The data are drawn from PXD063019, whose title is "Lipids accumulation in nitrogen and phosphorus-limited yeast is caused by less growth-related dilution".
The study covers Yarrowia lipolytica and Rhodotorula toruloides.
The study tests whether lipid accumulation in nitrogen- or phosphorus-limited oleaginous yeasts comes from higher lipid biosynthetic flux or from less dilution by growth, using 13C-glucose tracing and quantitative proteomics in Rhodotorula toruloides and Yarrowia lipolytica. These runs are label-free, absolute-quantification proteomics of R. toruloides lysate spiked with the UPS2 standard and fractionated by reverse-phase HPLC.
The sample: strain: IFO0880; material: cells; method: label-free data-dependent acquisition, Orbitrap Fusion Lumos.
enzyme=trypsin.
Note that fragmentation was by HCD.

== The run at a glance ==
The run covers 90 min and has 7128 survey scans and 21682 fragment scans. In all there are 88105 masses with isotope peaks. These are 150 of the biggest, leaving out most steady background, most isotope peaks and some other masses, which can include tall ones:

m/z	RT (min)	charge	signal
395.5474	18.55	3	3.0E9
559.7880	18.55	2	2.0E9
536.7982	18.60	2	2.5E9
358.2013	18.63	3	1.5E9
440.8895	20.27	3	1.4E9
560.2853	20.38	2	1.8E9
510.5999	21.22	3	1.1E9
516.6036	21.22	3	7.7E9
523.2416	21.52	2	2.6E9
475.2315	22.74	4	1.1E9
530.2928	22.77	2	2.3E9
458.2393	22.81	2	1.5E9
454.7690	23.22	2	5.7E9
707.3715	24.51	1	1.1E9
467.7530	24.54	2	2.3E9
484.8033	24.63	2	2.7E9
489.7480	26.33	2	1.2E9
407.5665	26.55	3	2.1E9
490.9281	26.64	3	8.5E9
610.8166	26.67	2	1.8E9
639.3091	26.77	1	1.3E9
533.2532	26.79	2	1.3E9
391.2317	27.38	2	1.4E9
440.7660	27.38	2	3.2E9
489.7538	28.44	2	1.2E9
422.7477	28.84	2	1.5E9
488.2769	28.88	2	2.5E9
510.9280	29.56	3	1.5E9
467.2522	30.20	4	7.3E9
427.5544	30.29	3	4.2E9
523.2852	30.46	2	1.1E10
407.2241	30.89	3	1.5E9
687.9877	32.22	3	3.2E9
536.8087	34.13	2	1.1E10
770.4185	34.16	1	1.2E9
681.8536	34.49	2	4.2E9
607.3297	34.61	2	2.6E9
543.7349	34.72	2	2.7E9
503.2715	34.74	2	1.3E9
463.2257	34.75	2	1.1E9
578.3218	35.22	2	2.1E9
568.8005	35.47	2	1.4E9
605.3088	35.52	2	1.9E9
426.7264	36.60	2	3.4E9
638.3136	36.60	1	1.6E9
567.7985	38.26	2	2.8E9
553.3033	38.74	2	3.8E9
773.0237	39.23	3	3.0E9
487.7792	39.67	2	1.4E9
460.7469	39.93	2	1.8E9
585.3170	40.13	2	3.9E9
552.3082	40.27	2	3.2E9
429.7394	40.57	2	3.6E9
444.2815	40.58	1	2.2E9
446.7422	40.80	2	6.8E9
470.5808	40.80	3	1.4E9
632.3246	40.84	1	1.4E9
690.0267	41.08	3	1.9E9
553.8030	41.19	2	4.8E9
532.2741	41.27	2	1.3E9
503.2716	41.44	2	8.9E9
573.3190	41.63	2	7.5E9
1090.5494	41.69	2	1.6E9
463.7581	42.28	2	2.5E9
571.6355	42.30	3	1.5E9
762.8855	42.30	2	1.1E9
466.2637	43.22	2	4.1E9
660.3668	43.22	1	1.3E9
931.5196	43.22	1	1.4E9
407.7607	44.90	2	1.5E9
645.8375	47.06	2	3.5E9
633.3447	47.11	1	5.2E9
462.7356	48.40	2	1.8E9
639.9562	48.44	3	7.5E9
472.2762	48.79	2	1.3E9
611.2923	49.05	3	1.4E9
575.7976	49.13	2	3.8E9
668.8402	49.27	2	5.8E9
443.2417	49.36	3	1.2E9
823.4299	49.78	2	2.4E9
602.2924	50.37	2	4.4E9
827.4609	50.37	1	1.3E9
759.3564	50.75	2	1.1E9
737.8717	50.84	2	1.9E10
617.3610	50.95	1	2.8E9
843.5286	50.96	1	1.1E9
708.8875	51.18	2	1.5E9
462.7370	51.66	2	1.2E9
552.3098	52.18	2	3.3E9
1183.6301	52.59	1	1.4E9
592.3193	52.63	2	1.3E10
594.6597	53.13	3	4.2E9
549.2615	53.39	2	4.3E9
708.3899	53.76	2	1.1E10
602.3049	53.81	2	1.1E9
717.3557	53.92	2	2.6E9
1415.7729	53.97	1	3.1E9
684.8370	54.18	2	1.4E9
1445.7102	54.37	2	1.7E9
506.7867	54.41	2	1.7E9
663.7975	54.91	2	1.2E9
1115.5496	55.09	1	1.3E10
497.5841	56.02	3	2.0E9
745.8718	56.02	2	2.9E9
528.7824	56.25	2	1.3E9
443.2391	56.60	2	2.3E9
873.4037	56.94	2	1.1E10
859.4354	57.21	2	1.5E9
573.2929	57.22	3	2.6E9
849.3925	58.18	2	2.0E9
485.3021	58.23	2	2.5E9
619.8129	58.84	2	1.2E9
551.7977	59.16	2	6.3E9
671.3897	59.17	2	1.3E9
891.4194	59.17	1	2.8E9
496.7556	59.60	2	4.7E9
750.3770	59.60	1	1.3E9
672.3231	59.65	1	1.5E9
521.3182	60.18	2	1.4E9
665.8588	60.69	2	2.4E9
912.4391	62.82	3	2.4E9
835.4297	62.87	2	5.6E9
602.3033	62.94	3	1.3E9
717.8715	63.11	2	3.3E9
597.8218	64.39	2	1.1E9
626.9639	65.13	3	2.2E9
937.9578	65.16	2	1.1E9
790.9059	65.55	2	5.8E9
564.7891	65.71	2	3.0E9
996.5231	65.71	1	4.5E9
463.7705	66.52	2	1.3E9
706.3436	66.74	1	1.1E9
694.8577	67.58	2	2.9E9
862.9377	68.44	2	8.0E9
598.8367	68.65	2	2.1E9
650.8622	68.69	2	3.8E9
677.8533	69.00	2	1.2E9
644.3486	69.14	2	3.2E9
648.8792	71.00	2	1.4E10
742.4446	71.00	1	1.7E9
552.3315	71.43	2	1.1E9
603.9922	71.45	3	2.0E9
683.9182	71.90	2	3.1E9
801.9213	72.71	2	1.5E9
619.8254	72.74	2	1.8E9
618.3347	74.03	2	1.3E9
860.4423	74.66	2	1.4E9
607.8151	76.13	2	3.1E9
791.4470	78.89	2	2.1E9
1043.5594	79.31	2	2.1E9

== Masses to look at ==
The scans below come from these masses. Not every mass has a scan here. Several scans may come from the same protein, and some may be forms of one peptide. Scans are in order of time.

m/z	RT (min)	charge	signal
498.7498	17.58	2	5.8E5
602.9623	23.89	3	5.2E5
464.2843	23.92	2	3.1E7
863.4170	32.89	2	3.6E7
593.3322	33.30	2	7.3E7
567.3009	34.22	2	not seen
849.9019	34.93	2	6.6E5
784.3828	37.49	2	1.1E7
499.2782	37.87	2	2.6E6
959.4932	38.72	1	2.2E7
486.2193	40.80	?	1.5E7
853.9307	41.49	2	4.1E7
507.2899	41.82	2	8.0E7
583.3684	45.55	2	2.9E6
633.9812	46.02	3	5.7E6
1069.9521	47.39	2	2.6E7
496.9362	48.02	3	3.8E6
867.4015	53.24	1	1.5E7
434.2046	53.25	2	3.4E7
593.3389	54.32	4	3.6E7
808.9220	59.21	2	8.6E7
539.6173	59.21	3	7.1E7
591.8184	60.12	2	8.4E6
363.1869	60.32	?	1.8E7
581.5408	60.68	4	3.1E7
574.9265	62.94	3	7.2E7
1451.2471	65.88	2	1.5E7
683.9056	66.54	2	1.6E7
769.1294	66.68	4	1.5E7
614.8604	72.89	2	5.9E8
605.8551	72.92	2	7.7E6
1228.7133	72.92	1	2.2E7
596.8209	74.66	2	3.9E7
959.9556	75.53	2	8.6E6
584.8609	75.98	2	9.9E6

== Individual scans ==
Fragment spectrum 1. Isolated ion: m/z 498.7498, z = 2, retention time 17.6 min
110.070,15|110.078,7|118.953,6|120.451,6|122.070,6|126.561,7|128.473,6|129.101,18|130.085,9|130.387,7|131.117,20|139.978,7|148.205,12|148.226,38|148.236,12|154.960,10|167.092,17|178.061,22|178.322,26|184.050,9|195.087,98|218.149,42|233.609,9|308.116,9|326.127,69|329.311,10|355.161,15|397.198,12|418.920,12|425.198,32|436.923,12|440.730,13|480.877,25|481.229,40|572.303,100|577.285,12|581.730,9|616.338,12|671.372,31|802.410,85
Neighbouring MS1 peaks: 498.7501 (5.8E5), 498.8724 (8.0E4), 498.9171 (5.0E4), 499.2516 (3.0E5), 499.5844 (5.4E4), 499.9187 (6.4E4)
Best candidate: GHMVPAADAK
Assignment confidence: strong
Other candidates: none
Protein: Endonuclease (FGENESH: predicted gene_4.108, A0A0K3CH10)
Explained peaks: 110.070: H immonium, 129.101: y1-H2O, 130.085: y1-NH3, 167.092: a2, 195.087: b2, 218.149: y2, 308.116: b3-H2O, 326.127: b3, 355.161: PAAD internal, 397.198: a4, 425.198: b4, 572.303: y6, 671.372: y7, 802.410: y8

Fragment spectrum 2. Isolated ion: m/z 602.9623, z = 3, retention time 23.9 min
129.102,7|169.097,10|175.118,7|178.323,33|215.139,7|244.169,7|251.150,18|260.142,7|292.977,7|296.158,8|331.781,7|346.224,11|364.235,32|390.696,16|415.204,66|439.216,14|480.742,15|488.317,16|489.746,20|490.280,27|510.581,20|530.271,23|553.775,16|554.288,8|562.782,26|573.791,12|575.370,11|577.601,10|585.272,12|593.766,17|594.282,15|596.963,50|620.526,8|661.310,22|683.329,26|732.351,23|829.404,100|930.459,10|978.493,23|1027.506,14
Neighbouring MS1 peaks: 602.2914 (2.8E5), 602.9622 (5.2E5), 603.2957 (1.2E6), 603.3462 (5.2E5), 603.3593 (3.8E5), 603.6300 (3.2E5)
Best candidate: MKHGAASPPTPAMGNSPR
Assignment confidence: very strong
Other candidates: none
Protein: Branchpoint-bridging protein (FGENESH: predicted gene_3.493, A0A0K3CG57)
Explained peaks: 169.097: PA internal, 175.118: y1, 260.142: b2, 390.696: b8++, 415.204: y8++, 439.216: b9++, 480.742: b10-H2O++, 489.746: b10++, 530.271: y5, 553.775: y11-H2O++, 562.782: y11++, 573.791: b12++, 596.963: parent-H2O+++, 661.310: y6, 683.329: b7, 732.351: y7, 829.404: y8, 930.459: y9, 978.493: b10, 1027.506: y10

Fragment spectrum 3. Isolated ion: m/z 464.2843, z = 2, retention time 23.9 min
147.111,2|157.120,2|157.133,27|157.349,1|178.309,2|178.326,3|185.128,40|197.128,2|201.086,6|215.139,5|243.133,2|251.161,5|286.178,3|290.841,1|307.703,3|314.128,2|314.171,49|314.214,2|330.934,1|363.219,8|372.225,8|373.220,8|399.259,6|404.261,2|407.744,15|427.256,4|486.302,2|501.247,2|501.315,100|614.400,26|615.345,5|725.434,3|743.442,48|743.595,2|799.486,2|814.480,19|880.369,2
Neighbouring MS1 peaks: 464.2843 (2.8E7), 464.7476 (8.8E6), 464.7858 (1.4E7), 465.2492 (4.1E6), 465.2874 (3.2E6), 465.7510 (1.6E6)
Best candidate: LAEIPTRK
Assignment confidence: very strong
Other candidates: none
Protein: Glutathione hydrolase (FGENESH: predicted gene_11.133, A0A0K3CRJ7)
Explained peaks: 147.111: y1, 157.133: a2, 185.128: b2, 201.086: AE internal, 215.139: EI-CO internal, 243.133: EI internal, 251.161: y4++, 286.178: a3, 307.703: y5++, 314.171: b3, 363.219: y6-H2O++, 372.225: y6++, 399.259: a4, 404.261: y3, 407.744: y7++, 427.256: b4, 501.315: y4, 614.400: y5, 725.434: y6-H2O, 743.442: y6, 814.480: y7

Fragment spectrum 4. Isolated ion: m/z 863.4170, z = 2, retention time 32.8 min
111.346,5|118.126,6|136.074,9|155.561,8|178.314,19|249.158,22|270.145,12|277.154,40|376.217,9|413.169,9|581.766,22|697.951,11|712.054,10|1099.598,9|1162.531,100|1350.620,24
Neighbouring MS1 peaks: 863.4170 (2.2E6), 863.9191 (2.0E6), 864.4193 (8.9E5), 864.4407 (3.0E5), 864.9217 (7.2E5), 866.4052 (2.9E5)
Best candidate: IYVSTPTSGSSNAQDAK
Assignment confidence: weak
Other candidates: none
Protein: BY PROTMAP: gi|342321586|gb|EGU13519.1| Scramblase family protein [Rhodotorula glutinis ATCC 204091] (FGENESH: predicted gene_8.159, A0A0K3CHM0), if the peptide is right
Explained peaks: 136.074: Y immonium, 249.158: a2, 277.154: b2, 376.217: b3, 581.766: y12++, 1162.531: y12, 1350.620: y14

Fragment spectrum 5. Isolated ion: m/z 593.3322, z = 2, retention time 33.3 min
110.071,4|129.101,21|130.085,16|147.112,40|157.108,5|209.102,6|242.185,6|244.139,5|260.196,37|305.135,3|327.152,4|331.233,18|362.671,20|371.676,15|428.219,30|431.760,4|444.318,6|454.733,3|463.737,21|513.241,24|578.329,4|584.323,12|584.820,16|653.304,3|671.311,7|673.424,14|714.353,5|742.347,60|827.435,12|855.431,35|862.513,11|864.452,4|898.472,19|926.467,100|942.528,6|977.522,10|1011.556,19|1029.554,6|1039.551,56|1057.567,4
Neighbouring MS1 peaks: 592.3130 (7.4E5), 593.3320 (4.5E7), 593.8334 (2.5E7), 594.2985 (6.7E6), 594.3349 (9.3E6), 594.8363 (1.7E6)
Best candidate: RSPGDASALALK
Assignment confidence: very strong
Other candidates: none
Protein: Actin cytoskeleton organization protein (FGENESH: predicted gene_7.191, A0A0K3CHD2)
Explained peaks: 129.101: y1-H2O, 130.085: y1-NH3, 147.112: y1, 242.185: y2-H2O, 244.139: b2, 260.196: y2, 327.152: b7-H2O++, 331.233: y3, 362.671: b8-H2O++, 371.676: b8++, 428.219: b9++, 444.318: y4, 454.733: b10-H2O++, 463.737: b10++, 513.241: b5, 584.323: parent-H2O++, 584.820: parent-NH3++, 653.304: b7-H2O, 671.311: b7, 673.424: y7, 714.353: a8, 742.347: b8, 827.435: a9, 855.431: b9, 898.472: a10, 926.467: b10, 942.528: y10, 1011.556: a11, 1029.554: y11, 1039.551: b11

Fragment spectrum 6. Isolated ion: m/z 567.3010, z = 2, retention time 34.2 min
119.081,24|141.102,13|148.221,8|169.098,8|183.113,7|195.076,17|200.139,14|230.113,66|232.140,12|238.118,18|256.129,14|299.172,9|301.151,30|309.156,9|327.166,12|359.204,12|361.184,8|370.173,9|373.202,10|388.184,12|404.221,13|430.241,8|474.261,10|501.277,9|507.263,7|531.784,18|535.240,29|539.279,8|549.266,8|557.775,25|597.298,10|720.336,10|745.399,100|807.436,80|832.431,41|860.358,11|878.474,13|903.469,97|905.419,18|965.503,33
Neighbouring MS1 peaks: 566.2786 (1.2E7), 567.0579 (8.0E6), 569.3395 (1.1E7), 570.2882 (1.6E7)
Best candidate: APSAPLYSTAR
Assignment confidence: strong
Other candidates: none
Protein: Proteophosphoglycan ppg4 (FGENESH: predicted gene_5.255, A0A0K3CAU0)
Explained peaks: 141.102: a2, 169.098: b2, 238.118: b3-H2O, 256.129: b3, 299.172: a4, 309.156: b4-H2O, 327.166: b4, 404.221: y7++, 531.784: y10++, 597.298: y5, 807.436: y7, 878.474: y8, 965.503: y9

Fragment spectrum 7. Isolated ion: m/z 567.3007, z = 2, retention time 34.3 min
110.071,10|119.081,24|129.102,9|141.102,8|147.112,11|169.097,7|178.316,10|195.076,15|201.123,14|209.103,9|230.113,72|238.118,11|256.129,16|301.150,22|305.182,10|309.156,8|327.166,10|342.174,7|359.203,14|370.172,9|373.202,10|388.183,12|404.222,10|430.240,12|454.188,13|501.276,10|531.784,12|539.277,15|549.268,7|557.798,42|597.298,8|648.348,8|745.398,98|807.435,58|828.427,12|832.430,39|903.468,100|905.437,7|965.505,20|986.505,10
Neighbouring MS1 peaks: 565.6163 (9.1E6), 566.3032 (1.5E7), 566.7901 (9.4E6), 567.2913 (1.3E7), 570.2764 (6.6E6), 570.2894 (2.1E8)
Same precursor as scan 6 and at about the same time. Shared peaks include scan 6's b2, b3, b4, y5, y7, y7++, y9 and y10++.
Best candidate: APSAPLYSTAR
Assignment confidence: strong
Other candidates: none
Protein: Proteophosphoglycan ppg4 (FGENESH: predicted gene_5.255, A0A0K3CAU0)
Explained peaks: 141.102: a2, 169.097: b2, 238.118: b3-H2O, 256.129: b3, 309.156: b4-H2O, 327.166: b4, 404.222: y7++, 531.784: y10++, 597.298: y5, 807.435: y7, 965.505: y9

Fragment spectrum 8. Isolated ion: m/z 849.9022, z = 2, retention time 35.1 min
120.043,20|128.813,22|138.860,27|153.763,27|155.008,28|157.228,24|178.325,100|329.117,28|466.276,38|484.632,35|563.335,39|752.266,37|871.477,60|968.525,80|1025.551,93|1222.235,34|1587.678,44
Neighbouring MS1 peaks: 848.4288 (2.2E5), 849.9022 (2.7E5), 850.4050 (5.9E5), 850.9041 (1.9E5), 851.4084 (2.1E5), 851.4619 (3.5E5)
Best candidate: WGGGGGSDGPPPGGPPPPR
Assignment confidence: strong
Other candidates: none
Protein: Branchpoint-bridging protein (FGENESH: predicted gene_3.493, A0A0K3CG57)
Explained peaks: 466.276: y4, 563.335: y5, 871.477: y9, 968.525: y10, 1025.551: y11

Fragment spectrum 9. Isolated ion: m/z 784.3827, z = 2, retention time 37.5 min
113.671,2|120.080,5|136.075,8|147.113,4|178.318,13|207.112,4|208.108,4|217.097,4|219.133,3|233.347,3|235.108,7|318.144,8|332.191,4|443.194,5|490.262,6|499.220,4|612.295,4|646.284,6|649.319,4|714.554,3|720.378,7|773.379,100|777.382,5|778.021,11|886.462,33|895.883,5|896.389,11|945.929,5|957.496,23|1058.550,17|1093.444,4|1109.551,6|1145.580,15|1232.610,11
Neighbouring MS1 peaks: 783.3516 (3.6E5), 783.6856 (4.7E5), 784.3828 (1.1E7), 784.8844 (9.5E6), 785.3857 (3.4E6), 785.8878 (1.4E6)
Best candidate: FSTSSTALPADSAGQK
Assignment confidence: very strong
Other candidates: none
Protein: Actin cytoskeleton organization protein (FGENESH: predicted gene_7.191, A0A0K3CHD2)
Explained peaks: 120.080: F immonium, 147.113: y1, 207.112: a2, 217.097: b2-H2O, 235.108: b2, 318.144: b3-H2O, 332.191: y3, 490.262: y5, 773.379: y8, 777.382: b8-H2O, 886.462: y9, 957.496: y10, 1058.550: y11, 1145.580: y12, 1232.610: y13

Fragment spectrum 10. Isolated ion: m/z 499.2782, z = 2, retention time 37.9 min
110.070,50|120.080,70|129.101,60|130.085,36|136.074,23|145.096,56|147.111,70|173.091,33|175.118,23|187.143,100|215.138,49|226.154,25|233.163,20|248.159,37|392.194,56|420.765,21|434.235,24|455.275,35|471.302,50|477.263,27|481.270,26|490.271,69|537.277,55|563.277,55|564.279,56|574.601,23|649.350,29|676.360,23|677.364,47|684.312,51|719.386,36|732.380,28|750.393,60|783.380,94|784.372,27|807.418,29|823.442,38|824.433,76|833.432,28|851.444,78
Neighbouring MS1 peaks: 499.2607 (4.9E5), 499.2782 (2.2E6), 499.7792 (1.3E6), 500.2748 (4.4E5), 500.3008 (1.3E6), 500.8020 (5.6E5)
Best candidate: FRITMTTK
Assignment confidence: weak
Other candidates: none
Protein: Cation efflux protein transmembrane domain-containing protein (FGENESH: predicted gene_5.408, A0A0K3CEK9), if the peptide is right
Explained peaks: 120.080: F immonium, 129.101: y1-H2O, 130.085: y1-NH3, 147.111: y1, 248.159: y2, 490.271: parent-H2O++, 563.277: y5-H2O, 564.279: y5-NH3, 649.350: b5, 676.360: y6-H2O, 677.364: y6-NH3, 732.380: b6-H2O, 750.393: b6, 823.442: a7, 833.432: b7-H2O, 851.444: b7

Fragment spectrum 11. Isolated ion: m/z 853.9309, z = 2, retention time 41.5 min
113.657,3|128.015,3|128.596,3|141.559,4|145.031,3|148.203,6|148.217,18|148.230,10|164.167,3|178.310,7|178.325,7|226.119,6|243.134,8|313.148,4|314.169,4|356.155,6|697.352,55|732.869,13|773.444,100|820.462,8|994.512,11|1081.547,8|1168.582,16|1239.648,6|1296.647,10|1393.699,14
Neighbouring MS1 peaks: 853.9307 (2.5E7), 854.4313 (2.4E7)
Best candidate: LEAPGASSSSASTALTTR
Assignment confidence: strong
Other candidates: none
Protein: BY PROTMAP: gi|342321586|gb|EGU13519.1| Scramblase family protein [Rhodotorula glutinis ATCC 204091] (FGENESH: predicted gene_8.159, A0A0K3CHM0)
Explained peaks: 226.119: APG internal, 243.134: b2, 314.169: b3, 697.352: y15++, 732.869: y16++, 820.462: y8, 994.512: y10, 1081.547: y11, 1168.582: y12, 1296.647: y14, 1393.699: y15

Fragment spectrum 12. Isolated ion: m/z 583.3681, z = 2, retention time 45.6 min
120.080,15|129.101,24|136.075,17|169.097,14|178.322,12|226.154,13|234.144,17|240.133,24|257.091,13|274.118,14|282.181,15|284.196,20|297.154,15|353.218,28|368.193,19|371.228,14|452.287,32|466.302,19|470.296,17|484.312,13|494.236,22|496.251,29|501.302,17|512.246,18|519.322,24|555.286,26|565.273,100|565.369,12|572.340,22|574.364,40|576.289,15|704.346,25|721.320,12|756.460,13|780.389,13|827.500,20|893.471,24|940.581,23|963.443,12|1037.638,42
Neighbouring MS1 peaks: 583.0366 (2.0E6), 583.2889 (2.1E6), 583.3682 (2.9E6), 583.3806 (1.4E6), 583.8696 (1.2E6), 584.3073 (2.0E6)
Best candidate: KPLAAIAGPLSK
Assignment confidence: very strong
Other candidates: none
Protein: Branchpoint-bridging protein (FGENESH: predicted gene_3.493, A0A0K3CG57)
Explained peaks: 129.101: y1-H2O, 226.154: b2, 234.144: y2, 282.181: PLA internal, 353.218: b8-NH3++, 466.302: PLAAI internal, 501.302: y5, 519.322: y11++, 572.340: y6, 574.364: parent-H2O++, 756.460: y8, 827.500: y9, 940.581: y10, 1037.638: y11

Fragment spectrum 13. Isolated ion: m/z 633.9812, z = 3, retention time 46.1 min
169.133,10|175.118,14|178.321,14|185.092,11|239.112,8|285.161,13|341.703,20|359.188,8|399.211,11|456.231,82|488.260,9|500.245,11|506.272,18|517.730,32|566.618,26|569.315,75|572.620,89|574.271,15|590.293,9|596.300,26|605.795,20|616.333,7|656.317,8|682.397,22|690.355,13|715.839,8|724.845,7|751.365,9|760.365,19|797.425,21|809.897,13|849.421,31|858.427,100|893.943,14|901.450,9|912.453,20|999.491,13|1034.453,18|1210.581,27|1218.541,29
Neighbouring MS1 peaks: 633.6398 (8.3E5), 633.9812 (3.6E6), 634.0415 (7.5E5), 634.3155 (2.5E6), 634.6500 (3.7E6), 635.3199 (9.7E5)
Best candidate: [Acetyl]-AAPVAHTPNSDDILGSHR
Assignment confidence: very strong
Other candidates: none
Protein: Mitochondrial import inner membrane translocase subunit TIM23 (FGENESH: predicted gene_1.719, A0A0K3C7Q2)
Explained peaks: 175.118: y1, 185.092: b2, 239.112: HT internal, 285.161: y5++, 341.703: y6++, 399.211: y3, 456.231: y4, 500.245: y9++, 506.272: PVAHT internal, 569.315: y5, 572.620: y16+++, 596.300: y17+++, 605.795: y11++, 656.317: y12++, 682.397: y6, 690.355: b7, 715.839: y13-H2O++, 724.845: y13++, 751.365: b15++, 760.365: y14++, 797.425: y7, 809.897: y15++, 849.421: y16-H2O++, 858.427: y16++, 893.943: y17++, 901.450: b9, 912.453: y8, 999.491: y9, 1210.581: y11, 1218.541: b12

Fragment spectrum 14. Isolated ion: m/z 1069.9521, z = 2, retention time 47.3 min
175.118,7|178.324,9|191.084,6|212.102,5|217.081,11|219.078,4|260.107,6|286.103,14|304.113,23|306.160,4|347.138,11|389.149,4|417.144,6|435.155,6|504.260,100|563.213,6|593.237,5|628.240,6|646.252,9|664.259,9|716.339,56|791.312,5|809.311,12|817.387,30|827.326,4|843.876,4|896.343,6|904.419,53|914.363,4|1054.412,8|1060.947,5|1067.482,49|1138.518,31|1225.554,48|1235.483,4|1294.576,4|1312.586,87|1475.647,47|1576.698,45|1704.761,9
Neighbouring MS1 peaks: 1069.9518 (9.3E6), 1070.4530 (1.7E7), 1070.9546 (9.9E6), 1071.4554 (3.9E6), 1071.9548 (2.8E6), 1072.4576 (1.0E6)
Best candidate: SESMQTYSSAYSTPDPTMR
Assignment confidence: very strong
Other candidates: none
Protein: glucan 1,3-beta-glucosidase (FGENESH: predicted gene_4.41, A0A0K3C9I2)
Explained peaks: 175.118: y1, 191.084: SM-CO internal, 217.081: b2, 219.078: SM internal, 260.107: MQ internal, 286.103: b3-H2O, 304.113: b3, 306.160: y2, 347.138: SMQ internal, 417.144: b4-H2O, 435.155: b4, 504.260: y4, 563.213: b5, 646.252: b6-H2O, 664.259: b6, 716.339: y6, 809.311: b7-H2O, 817.387: y7, 827.326: b7, 843.876: y15-H2O++, 896.343: b8-H2O, 904.419: y8, 914.363: b8, 1054.412: b10-H2O, 1060.947: parent-H2O++, 1067.482: y9, 1138.518: y10, 1225.554: y11, 1235.483: b11, 1294.576: y12-H2O, 1312.586: y12, 1475.647: y13, 1576.698: y14, 1704.761: y15

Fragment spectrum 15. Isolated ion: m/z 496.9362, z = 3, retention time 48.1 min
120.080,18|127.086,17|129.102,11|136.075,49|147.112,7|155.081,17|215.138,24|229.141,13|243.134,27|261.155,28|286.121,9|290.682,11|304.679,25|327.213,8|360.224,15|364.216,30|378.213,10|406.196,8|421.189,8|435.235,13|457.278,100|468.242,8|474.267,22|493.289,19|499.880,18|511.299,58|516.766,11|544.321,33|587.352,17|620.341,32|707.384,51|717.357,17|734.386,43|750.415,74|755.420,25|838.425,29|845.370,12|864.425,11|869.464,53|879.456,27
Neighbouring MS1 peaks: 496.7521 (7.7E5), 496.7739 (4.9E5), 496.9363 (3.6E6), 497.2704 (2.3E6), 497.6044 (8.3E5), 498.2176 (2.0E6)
Best candidate: GLRPSPFNYPVGGK
Assignment confidence: very strong
Other candidates: none
Protein: Glutathione hydrolase (FGENESH: predicted gene_11.133, A0A0K3CRJ7)
Explained peaks: 120.080: F immonium, 129.102: y1-H2O, 136.075: Y immonium, 147.112: y1, 229.141: y5++, 261.155: y3, 304.679: b6++, 327.213: b3, 360.224: y4, 378.213: b7++, 435.235: b8++, 457.278: y5, 493.289: b5-H2O, 511.299: b5, 516.766: b9++, 620.341: y6, 707.384: y13-H2O++, 717.357: y7-NH3, 734.386: y7, 755.420: b7, 864.425: y8-NH3, 869.464: b8

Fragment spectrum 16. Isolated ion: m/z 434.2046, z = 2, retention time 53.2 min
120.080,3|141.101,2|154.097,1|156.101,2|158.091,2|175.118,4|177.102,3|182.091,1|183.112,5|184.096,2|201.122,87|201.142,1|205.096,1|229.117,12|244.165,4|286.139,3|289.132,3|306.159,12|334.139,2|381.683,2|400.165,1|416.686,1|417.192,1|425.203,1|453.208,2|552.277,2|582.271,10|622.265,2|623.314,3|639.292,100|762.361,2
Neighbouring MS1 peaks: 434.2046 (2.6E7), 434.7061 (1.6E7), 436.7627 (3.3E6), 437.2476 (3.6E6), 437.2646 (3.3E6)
Best candidate: DLGFEMR
Assignment confidence: strong
Other candidates: none
Protein: BY PROTMAP: gi|472580907|gb|EMS18674.1| mitochondrial metallopeptidase [Rhodosporidium toruloides NP11] gi|647403447|emb|CDR49561.1| RHTO0S28e00474g1_1 [Rhodosporidium toruloides] (FGENESH: predicted gene_5.243, A0A0K3CE38)
Explained peaks: 120.080: F immonium, 158.091: y1-NH3, 175.118: y1, 177.102: GF-CO internal, 201.122: a2, 205.096: GF internal, 229.117: b2, 286.139: b3, 289.132: y2-NH3, 306.159: y2, 334.139: GFE internal, 417.192: y3-H2O, 425.203: parent-H2O++, 582.271: y4, 622.265: y5-NH3, 639.292: y5

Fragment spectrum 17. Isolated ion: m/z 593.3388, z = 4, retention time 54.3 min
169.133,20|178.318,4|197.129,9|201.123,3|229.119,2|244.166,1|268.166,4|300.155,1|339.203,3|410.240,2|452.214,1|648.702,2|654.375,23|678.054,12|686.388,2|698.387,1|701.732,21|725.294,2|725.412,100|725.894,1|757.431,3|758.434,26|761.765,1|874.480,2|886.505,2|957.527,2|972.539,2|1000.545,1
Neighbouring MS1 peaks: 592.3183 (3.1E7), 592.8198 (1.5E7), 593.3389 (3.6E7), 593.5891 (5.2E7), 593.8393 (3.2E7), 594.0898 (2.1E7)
Best candidate: unidentified

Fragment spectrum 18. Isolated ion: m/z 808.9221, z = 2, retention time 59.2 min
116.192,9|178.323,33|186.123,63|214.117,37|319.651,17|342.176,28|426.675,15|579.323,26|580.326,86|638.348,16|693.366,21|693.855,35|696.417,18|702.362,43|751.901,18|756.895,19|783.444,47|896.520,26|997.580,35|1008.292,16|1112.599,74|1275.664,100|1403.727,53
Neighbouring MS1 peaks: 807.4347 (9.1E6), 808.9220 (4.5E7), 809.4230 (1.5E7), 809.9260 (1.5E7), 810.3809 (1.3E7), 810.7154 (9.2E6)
Best candidate: NVQYDTLSHLVTAR
Assignment confidence: very strong
Other candidates: none
Protein: Actin cytoskeleton organization protein (FGENESH: predicted gene_7.191, A0A0K3CHD2)
Explained peaks: 186.123: a2, 214.117: b2, 342.176: b3, 638.348: y11++, 693.366: y12-H2O++, 693.855: y12-NH3++, 696.417: y6, 702.362: y12++, 751.901: y13++, 783.444: y7, 896.520: y8, 997.580: y9, 1112.599: y10, 1275.664: y11, 1403.727: y12

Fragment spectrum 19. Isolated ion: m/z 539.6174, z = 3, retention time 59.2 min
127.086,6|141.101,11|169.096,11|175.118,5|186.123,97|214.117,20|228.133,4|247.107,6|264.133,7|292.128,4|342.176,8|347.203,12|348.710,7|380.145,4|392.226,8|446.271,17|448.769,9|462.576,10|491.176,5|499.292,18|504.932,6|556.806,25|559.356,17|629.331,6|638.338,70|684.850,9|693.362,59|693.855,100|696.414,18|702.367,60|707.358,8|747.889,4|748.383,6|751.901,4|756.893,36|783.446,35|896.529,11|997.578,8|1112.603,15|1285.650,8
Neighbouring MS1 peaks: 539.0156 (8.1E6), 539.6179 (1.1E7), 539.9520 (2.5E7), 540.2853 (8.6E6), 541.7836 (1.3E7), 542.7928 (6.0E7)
Same neutral mass as scan 18, at another charge and at about the same time. The peaks in common include that scan's y6, y7, y8, y9, y10, y11++, y12++ and y13++.
Best candidate: NVQYDTLSHLVTAR
Assignment confidence: very strong
Other candidates: none
Protein: Actin cytoskeleton organization protein (FGENESH: predicted gene_7.191, A0A0K3CHD2)
Explained peaks: 175.118: y1, 186.123: a2, 214.117: b2, 228.133: VQ internal, 264.133: QY-CO internal, 292.128: QY internal, 342.176: b3, 347.203: y3, 348.710: y6++, 380.145: YDT internal, 392.226: y7++, 446.271: y4, 448.769: y8++, 499.292: y9++, 556.806: y10++, 559.356: y5, 629.331: y11-H2O++, 638.338: y11++, 693.362: y12-H2O++, 693.855: y12-NH3++, 696.414: y6, 702.367: y12++, 751.901: y13++, 783.446: y7, 896.529: y8, 997.578: y9, 1112.603: y10

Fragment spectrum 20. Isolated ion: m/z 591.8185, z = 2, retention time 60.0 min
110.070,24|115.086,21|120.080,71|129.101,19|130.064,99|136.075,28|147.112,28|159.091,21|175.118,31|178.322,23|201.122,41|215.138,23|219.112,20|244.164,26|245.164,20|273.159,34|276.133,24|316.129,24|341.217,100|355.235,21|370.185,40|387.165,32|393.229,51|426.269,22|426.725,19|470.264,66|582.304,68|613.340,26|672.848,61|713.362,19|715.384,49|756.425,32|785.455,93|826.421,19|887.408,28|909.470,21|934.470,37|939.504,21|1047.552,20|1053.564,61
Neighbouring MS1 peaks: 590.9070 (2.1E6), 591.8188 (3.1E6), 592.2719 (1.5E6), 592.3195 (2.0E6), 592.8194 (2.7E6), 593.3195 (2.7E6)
Best candidate: unknown

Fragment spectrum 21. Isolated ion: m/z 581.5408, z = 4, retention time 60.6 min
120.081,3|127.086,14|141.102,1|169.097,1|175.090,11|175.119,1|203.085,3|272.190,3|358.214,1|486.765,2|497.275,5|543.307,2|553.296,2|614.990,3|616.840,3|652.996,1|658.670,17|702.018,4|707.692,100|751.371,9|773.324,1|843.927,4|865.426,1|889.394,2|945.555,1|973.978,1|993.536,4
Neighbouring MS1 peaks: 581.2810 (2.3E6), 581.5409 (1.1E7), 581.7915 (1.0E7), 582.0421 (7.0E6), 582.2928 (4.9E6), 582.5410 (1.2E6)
Best candidate: AMFMRPGGNEFLQEGDIVRR
Assignment confidence: very strong
Other candidates: none
Protein: Glutathione hydrolase (FGENESH: predicted gene_11.133, A0A0K3CRJ7)
Explained peaks: 120.081: F immonium, 175.090: a2, 175.119: y1, 203.085: b2, 272.190: y4++, 358.214: y6++, 486.765: y8++, 543.307: y9++, 614.990: y16+++, 616.840: y10++, 658.670: y17+++, 707.692: y18+++, 751.371: y19+++, 843.927: y15++

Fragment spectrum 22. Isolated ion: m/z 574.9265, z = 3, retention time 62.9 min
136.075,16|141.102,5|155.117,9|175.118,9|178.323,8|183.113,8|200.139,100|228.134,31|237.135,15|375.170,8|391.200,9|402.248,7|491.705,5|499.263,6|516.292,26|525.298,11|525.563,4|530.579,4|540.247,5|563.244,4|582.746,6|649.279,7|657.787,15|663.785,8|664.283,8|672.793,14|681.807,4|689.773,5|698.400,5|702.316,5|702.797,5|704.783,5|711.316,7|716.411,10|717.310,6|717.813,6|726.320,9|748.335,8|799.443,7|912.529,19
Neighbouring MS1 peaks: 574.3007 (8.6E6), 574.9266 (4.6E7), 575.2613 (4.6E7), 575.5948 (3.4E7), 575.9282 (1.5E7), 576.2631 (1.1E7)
Best candidate: no reliable match

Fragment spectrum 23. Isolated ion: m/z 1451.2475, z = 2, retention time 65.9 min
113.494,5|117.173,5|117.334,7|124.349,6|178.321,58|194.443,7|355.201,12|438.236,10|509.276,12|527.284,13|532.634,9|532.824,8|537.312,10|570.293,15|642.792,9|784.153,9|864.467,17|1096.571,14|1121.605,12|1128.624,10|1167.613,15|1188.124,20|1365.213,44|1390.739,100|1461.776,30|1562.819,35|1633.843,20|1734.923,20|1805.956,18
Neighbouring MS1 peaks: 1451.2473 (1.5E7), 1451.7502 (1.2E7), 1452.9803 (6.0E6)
Best candidate: ATPSVAPASATAAATATAPTASAVGAQATAFAK
Assignment confidence: strong
Other candidates: none
Protein: Mitochondrial import inner membrane translocase subunit TIM23 (FGENESH: predicted gene_1.719, A0A0K3C7Q2)
Explained peaks: 355.201: PSVA internal, 438.236: b5-H2O, 509.276: b6-H2O, 527.284: b6, 537.312: y5, 864.467: y9, 1096.571: b13, 1121.605: y12, 1167.613: b14, 1188.124: y27++, 1365.213: y31++, 1390.739: y15, 1461.776: y16, 1562.819: y17, 1633.843: y18, 1734.923: y19, 1805.956: y20

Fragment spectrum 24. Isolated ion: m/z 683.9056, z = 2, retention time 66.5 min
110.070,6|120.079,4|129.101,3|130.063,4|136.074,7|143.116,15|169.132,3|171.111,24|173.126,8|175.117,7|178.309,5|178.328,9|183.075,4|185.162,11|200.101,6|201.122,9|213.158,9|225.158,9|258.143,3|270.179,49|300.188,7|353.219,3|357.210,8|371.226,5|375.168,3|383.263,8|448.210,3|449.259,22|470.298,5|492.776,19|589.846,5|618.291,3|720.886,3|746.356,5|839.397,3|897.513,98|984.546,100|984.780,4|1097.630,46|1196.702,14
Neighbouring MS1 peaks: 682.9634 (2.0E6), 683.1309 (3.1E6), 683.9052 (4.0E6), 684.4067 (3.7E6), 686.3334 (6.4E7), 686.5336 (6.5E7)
Best candidate: AVVISPDGQVLLR
Assignment confidence: strong
Other candidates: none
Protein: BY PROTMAP: gi|342321586|gb|EGU13519.1| Scramblase family protein [Rhodotorula glutinis ATCC 204091] (FGENESH: predicted gene_8.159, A0A0K3CHM0)
Explained peaks: 143.116: a2, 171.111: b2, 173.126: IS-CO internal, 175.117: y1, 185.162: VI-CO internal, 201.122: IS internal, 213.158: VI internal, 270.179: b3, 300.188: VIS internal, 383.263: b4, 449.259: y8++, 470.298: b5, 492.776: y9++, 589.846: y11-H2O++, 897.513: y8, 984.546: y9, 1097.630: y10, 1196.702: y11

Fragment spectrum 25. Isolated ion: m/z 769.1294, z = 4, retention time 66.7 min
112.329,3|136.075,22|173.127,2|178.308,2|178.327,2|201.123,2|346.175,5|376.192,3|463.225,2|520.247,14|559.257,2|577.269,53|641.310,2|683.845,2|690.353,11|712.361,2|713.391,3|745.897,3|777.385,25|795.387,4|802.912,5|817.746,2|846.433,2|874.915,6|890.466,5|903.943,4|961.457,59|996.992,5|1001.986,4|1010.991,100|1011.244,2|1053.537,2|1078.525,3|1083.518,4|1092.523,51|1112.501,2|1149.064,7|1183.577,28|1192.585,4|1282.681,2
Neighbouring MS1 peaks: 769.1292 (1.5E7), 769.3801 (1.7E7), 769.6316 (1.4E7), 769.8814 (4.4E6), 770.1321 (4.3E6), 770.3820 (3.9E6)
Best candidate: RPLSSTAPLIMDHANSDDVYLSLGGSGGSR
Assignment confidence: very strong
Other candidates: none
Protein: Glutathione hydrolase (FGENESH: predicted gene_11.133, A0A0K3CRJ7)
Explained peaks: 136.075: Y immonium, 173.127: LS-CO internal, 201.123: LS internal, 376.192: y4, 463.225: y5, 520.247: y6, 559.257: y7-H2O, 577.269: y7, 641.310: b18+++, 690.353: y8, 713.391: b7, 745.897: b14++, 777.385: y9, 795.387: b22+++, 802.912: b15++, 846.433: b16++, 890.466: y10, 903.943: b17++, 961.457: b18++, 1001.986: b19-H2O++, 1010.991: b19++, 1053.537: y11, 1083.518: b20-H2O++, 1092.523: b20++, 1149.064: b21++, 1183.577: b22-H2O++, 1192.585: b22++, 1282.681: b12

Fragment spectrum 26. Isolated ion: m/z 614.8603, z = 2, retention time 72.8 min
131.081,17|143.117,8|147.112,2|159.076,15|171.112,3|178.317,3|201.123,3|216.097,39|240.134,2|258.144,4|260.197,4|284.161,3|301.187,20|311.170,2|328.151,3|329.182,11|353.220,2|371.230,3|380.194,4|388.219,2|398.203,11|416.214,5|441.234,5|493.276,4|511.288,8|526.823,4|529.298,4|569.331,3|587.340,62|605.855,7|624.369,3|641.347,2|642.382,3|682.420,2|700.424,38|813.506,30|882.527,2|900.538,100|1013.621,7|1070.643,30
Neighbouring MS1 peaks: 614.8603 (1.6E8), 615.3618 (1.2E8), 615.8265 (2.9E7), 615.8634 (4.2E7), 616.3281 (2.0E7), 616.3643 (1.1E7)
Best candidate: SAGLSLLPTELK
Assignment confidence: very strong
Other candidates: none
Protein: Endonuclease (FGENESH: predicted gene_4.108, A0A0K3CH10)
Explained peaks: 131.081: a2, 143.117: GL-CO internal, 147.112: y1, 159.076: b2, 171.112: GL internal, 201.123: LS internal, 216.097: b3, 240.134: GLS-H2O internal, 258.144: GLS internal, 260.197: y2, 301.187: a4, 311.170: b4-H2O, 328.151: PTE internal, 329.182: b4, 371.230: y3-H2O, 388.219: a5, 398.203: b5-H2O, 416.214: b5, 441.234: LPTE internal, 511.288: b6-H2O, 526.823: y10-H2O++, 529.298: b6, 569.331: y5-H2O, 587.340: y5, 605.855: parent-H2O++, 624.369: b7-H2O, 642.382: b7, 700.424: y6, 813.506: y7, 882.527: y8-H2O, 900.538: y8, 1013.621: y9, 1070.643: y10

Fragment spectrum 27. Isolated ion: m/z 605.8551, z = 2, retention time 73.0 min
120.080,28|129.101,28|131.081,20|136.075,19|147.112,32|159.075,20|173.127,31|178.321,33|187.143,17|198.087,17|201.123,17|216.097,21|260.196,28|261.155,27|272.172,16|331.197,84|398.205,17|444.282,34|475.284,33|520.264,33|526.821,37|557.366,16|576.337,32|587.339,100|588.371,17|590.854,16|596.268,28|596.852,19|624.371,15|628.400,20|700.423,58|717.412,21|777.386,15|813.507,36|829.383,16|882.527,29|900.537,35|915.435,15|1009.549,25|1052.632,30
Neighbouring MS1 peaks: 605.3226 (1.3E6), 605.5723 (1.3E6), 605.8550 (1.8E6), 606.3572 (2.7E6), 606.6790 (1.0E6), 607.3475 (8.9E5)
Relative to scan 26, this peptide measures about 18.01 Da lighter. Shared peaks include scan 26's b2, b3, y1, y2, y5, y6 and y7. Shifted by that mass: scan 26's b5 to 398.205, b7 to 624.371, y8 to 882.527, y10 to 1052.632.
Best candidate: SAGLS[Dehydrated]LLPTELK
Assignment confidence: strong
Other candidates: none
Protein: Endonuclease (FGENESH: predicted gene_4.108, A0A0K3CH10)
Explained peaks: 129.101: y1-H2O, 131.081: a2, 147.112: y1, 159.075: b2, 198.087: b3-H2O, 216.097: b3, 260.196: y2, 398.205: b5, 526.821: y10++, 587.339: y5, 596.852: parent-H2O++, 624.371: b7, 700.423: y6, 813.507: y7, 882.527: y8, 1052.632: y10

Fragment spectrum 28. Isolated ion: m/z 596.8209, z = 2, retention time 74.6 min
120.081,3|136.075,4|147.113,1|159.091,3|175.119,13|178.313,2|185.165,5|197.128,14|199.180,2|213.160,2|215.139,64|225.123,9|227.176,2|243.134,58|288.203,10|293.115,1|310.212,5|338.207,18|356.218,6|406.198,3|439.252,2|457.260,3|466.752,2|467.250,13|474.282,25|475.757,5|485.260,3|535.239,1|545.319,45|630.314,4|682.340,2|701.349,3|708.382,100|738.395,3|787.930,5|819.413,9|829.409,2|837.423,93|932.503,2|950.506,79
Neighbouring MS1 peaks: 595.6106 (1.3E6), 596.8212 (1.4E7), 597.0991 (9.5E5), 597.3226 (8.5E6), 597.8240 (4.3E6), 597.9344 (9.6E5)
Best candidate: ELLEYAWIR
Assignment confidence: very strong
Other candidates: none
Protein: BY PROTMAP: gi|472585702|gb|EMS23253.1| mitogen-activated protein kinase kinase 1 [Rhodosporidium toruloides NP11] gi|647400611|emb|CDR46244.1| RHTO0S12e01992g1_1 [Rhodosporidium toruloides] (FGENESH: predicted gene_14.184, A0A0K3CP79)
Explained peaks: 136.075: Y immonium, 159.091: W immonium, 175.119: y1, 199.180: LL-CO internal, 215.139: a2, 225.123: b2-H2O, 227.176: LL internal, 243.134: b2, 288.203: y2, 293.115: EY internal, 338.207: b3-H2O, 356.218: b3, 406.198: LEY internal, 457.260: y3-NH3, 466.752: y7-H2O++, 467.250: b4-H2O, 474.282: y3, 475.757: y7++, 485.260: b4, 545.319: y4, 630.314: b5-H2O, 701.349: b6-H2O, 708.382: y5, 819.413: y6-H2O, 837.423: y6, 932.503: y7-H2O, 950.506: y7

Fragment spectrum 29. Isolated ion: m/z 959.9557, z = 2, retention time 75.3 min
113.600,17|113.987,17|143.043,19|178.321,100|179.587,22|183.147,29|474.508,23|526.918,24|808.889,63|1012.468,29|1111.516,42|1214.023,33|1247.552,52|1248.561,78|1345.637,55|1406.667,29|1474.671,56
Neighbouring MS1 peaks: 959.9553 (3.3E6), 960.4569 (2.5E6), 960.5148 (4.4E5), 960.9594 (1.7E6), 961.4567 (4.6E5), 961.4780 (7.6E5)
Best candidate: YPLAESFVEYATSQGEK
Assignment confidence: strong
Other candidates: none
Protein: Defective in cullin neddylation protein (FGENESH: predicted gene_7.364, A0A0K3CGL8)
Explained peaks: 1012.468: y9, 1111.516: y10, 1345.637: y12, 1474.671: y13

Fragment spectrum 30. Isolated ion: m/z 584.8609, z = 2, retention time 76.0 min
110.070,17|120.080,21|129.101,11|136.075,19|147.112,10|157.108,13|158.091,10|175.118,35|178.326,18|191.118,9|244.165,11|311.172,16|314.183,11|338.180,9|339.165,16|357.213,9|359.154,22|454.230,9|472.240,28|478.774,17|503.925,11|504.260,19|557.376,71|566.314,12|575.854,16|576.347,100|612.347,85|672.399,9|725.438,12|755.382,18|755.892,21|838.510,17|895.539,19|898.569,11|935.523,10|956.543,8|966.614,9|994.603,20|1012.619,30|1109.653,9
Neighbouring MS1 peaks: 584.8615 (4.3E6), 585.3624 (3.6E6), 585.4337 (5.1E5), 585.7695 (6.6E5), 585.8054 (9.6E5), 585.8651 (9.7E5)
Best candidate: RNLLDLIGVR
Assignment confidence: very strong
Other candidates: none
Protein: DNA polymerase epsilon catalytic subunit (FGENESH: predicted gene_10.120, A0A0K3CL53)
Explained peaks: 157.108: y1-H2O, 158.091: y1-NH3, 175.118: y1, 314.183: y3-NH3, 557.376: y5, 575.854: parent-H2O++, 576.347: parent-NH3++, 612.347: b5, 672.399: y6, 725.438: b6, 838.510: b7, 895.539: b8, 898.569: y8, 966.614: a9, 994.603: b9, 1012.619: y9

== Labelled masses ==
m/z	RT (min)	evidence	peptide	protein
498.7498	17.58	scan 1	GHMVPAADAK	Endonuclease (A0A0K3CH10)
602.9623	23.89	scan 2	MKHGAASPPTPAMGNSPR	Branchpoint-bridging protein (A0A0K3CG57)
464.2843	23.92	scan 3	LAEIPTRK	Glutathione hydrolase (A0A0K3CRJ7)
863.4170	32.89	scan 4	IYVSTPTSGSSNAQDAK (uncertain)	BY PROTMAP: gi|342321586|gb|EGU13519.1| Scramblase family protein [Rhodotorula glutinis ATCC 204091] (A0A0K3CHM0), if the peptide is right
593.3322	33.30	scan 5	RSPGDASALALK	Actin cytoskeleton organization protein (A0A0K3CHD2)
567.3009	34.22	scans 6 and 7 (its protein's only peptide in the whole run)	APSAPLYSTAR	Proteophosphoglycan ppg4 (A0A0K3CAU0) (rests on one peptide)
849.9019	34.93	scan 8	WGGGGGSDGPPPGGPPPPR	Branchpoint-bridging protein (A0A0K3CG57)
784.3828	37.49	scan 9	FSTSSTALPADSAGQK	Actin cytoskeleton organization protein (A0A0K3CHD2)
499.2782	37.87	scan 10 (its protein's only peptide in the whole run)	FRITMTTK (uncertain)	Cation efflux protein transmembrane domain-containing protein (A0A0K3CEK9), if the peptide is right (rests on one peptide)
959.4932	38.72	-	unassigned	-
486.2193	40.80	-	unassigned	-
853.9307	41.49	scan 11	LEAPGASSSSASTALTTR	BY PROTMAP: gi|342321586|gb|EGU13519.1| Scramblase family protein [Rhodotorula glutinis ATCC 204091] (A0A0K3CHM0)
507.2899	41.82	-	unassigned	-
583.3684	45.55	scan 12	KPLAAIAGPLSK	Branchpoint-bridging protein (A0A0K3CG57)
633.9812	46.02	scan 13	[Acetyl]-AAPVAHTPNSDDILGSHR	Mitochondrial import inner membrane translocase subunit TIM23 (A0A0K3C7Q2)
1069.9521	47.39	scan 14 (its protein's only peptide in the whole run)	SESMQTYSSAYSTPDPTMR	glucan 1,3-beta-glucosidase (A0A0K3C9I2) (rests on one peptide)
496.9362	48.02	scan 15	GLRPSPFNYPVGGK	Glutathione hydrolase (A0A0K3CRJ7)
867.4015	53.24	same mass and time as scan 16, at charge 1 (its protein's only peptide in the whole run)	DLGFEMR	BY PROTMAP: gi|472580907|gb|EMS18674.1| mitochondrial metallopeptidase [Rhodosporidium toruloides NP11] gi|647403447|emb|CDR49561.1| RHTO0S28e00474g1_1 [Rhodosporidium toruloides] (A0A0K3CE38) (rests on one peptide)
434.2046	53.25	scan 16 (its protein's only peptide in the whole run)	DLGFEMR	BY PROTMAP: gi|472580907|gb|EMS18674.1| mitochondrial metallopeptidase [Rhodosporidium toruloides NP11] gi|647403447|emb|CDR49561.1| RHTO0S28e00474g1_1 [Rhodosporidium toruloides] (A0A0K3CE38) (rests on one peptide)
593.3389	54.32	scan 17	unassigned	-
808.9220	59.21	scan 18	NVQYDTLSHLVTAR	Actin cytoskeleton organization protein (A0A0K3CHD2)
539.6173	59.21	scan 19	NVQYDTLSHLVTAR	Actin cytoskeleton organization protein (A0A0K3CHD2)
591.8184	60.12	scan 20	unassigned	-
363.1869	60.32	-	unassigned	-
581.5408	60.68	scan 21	AMFMRPGGNEFLQEGDIVRR	Glutathione hydrolase (A0A0K3CRJ7)
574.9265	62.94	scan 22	unassigned	-
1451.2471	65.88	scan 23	ATPSVAPASATAAATATAPTASAVGAQATAFAK	Mitochondrial import inner membrane translocase subunit TIM23 (A0A0K3C7Q2)
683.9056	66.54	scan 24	AVVISPDGQVLLR	BY PROTMAP: gi|342321586|gb|EGU13519.1| Scramblase family protein [Rhodotorula glutinis ATCC 204091] (A0A0K3CHM0)
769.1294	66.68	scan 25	RPLSSTAPLIMDHANSDDVYLSLGGSGGSR	Glutathione hydrolase (A0A0K3CRJ7)
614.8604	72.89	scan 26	SAGLSLLPTELK	Endonuclease (A0A0K3CH10)
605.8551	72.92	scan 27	SAGLS[Dehydrated]LLPTELK	Endonuclease (A0A0K3CH10)
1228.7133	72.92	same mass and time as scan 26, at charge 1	SAGLSLLPTELK	Endonuclease (A0A0K3CH10)
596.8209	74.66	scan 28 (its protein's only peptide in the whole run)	ELLEYAWIR	BY PROTMAP: gi|472585702|gb|EMS23253.1| mitogen-activated protein kinase kinase 1 [Rhodosporidium toruloides NP11] gi|647400611|emb|CDR46244.1| RHTO0S12e01992g1_1 [Rhodosporidium toruloides] (A0A0K3CP79) (rests on one peptide)
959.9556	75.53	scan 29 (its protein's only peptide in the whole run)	YPLAESFVEYATSQGEK	Defective in cullin neddylation protein (A0A0K3CGL8) (rests on one peptide)
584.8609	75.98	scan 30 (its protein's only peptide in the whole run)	RNLLDLIGVR	DNA polymerase epsilon catalytic subunit (A0A0K3CL53) (rests on one peptide)

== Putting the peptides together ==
- Scans 1, 26 and 27: 2 peptides of Endonuclease (FGENESH: predicted gene_4.108, A0A0K3CH10). These scans cover residues 154-163 and 311-322 of its 360 residues.
- Scans 2, 8 and 12: 3 peptides of Branchpoint-bridging protein (FGENESH: predicted gene_3.493, A0A0K3CG57). These scans cover residues 27-45, 579-596 and 885-896 of its 1061 residues.
- Scans 3, 15, 21 and 25: 4 peptides of Glutathione hydrolase (FGENESH: predicted gene_11.133, A0A0K3CRJ7). These scans cover residues 353-372, 499-506 and 591-634 of its 729 residues.
- Scans 5, 9, 18 and 19: 3 peptides of Actin cytoskeleton organization protein (FGENESH: predicted gene_7.191, A0A0K3CHD2). These scans cover residues 52-63, 205-220 and 598-611 of its 951 residues.
- Scans 11 and 24: 2 peptides of BY PROTMAP: gi|342321586|gb|EGU13519.1| Scramblase family protein [Rhodotorula glutinis ATCC 204091] (FGENESH: predicted gene_8.159, A0A0K3CHM0). These scans cover residues 177-189 and 223-240 of its 545 residues. Scan 4 may belong here too.
- Scans 13 and 23: 2 peptides of Mitochondrial import inner membrane translocase subunit TIM23 (FGENESH: predicted gene_1.719, A0A0K3C7Q2). These scans cover residues 2-19 and 126-158 of its 275 residues.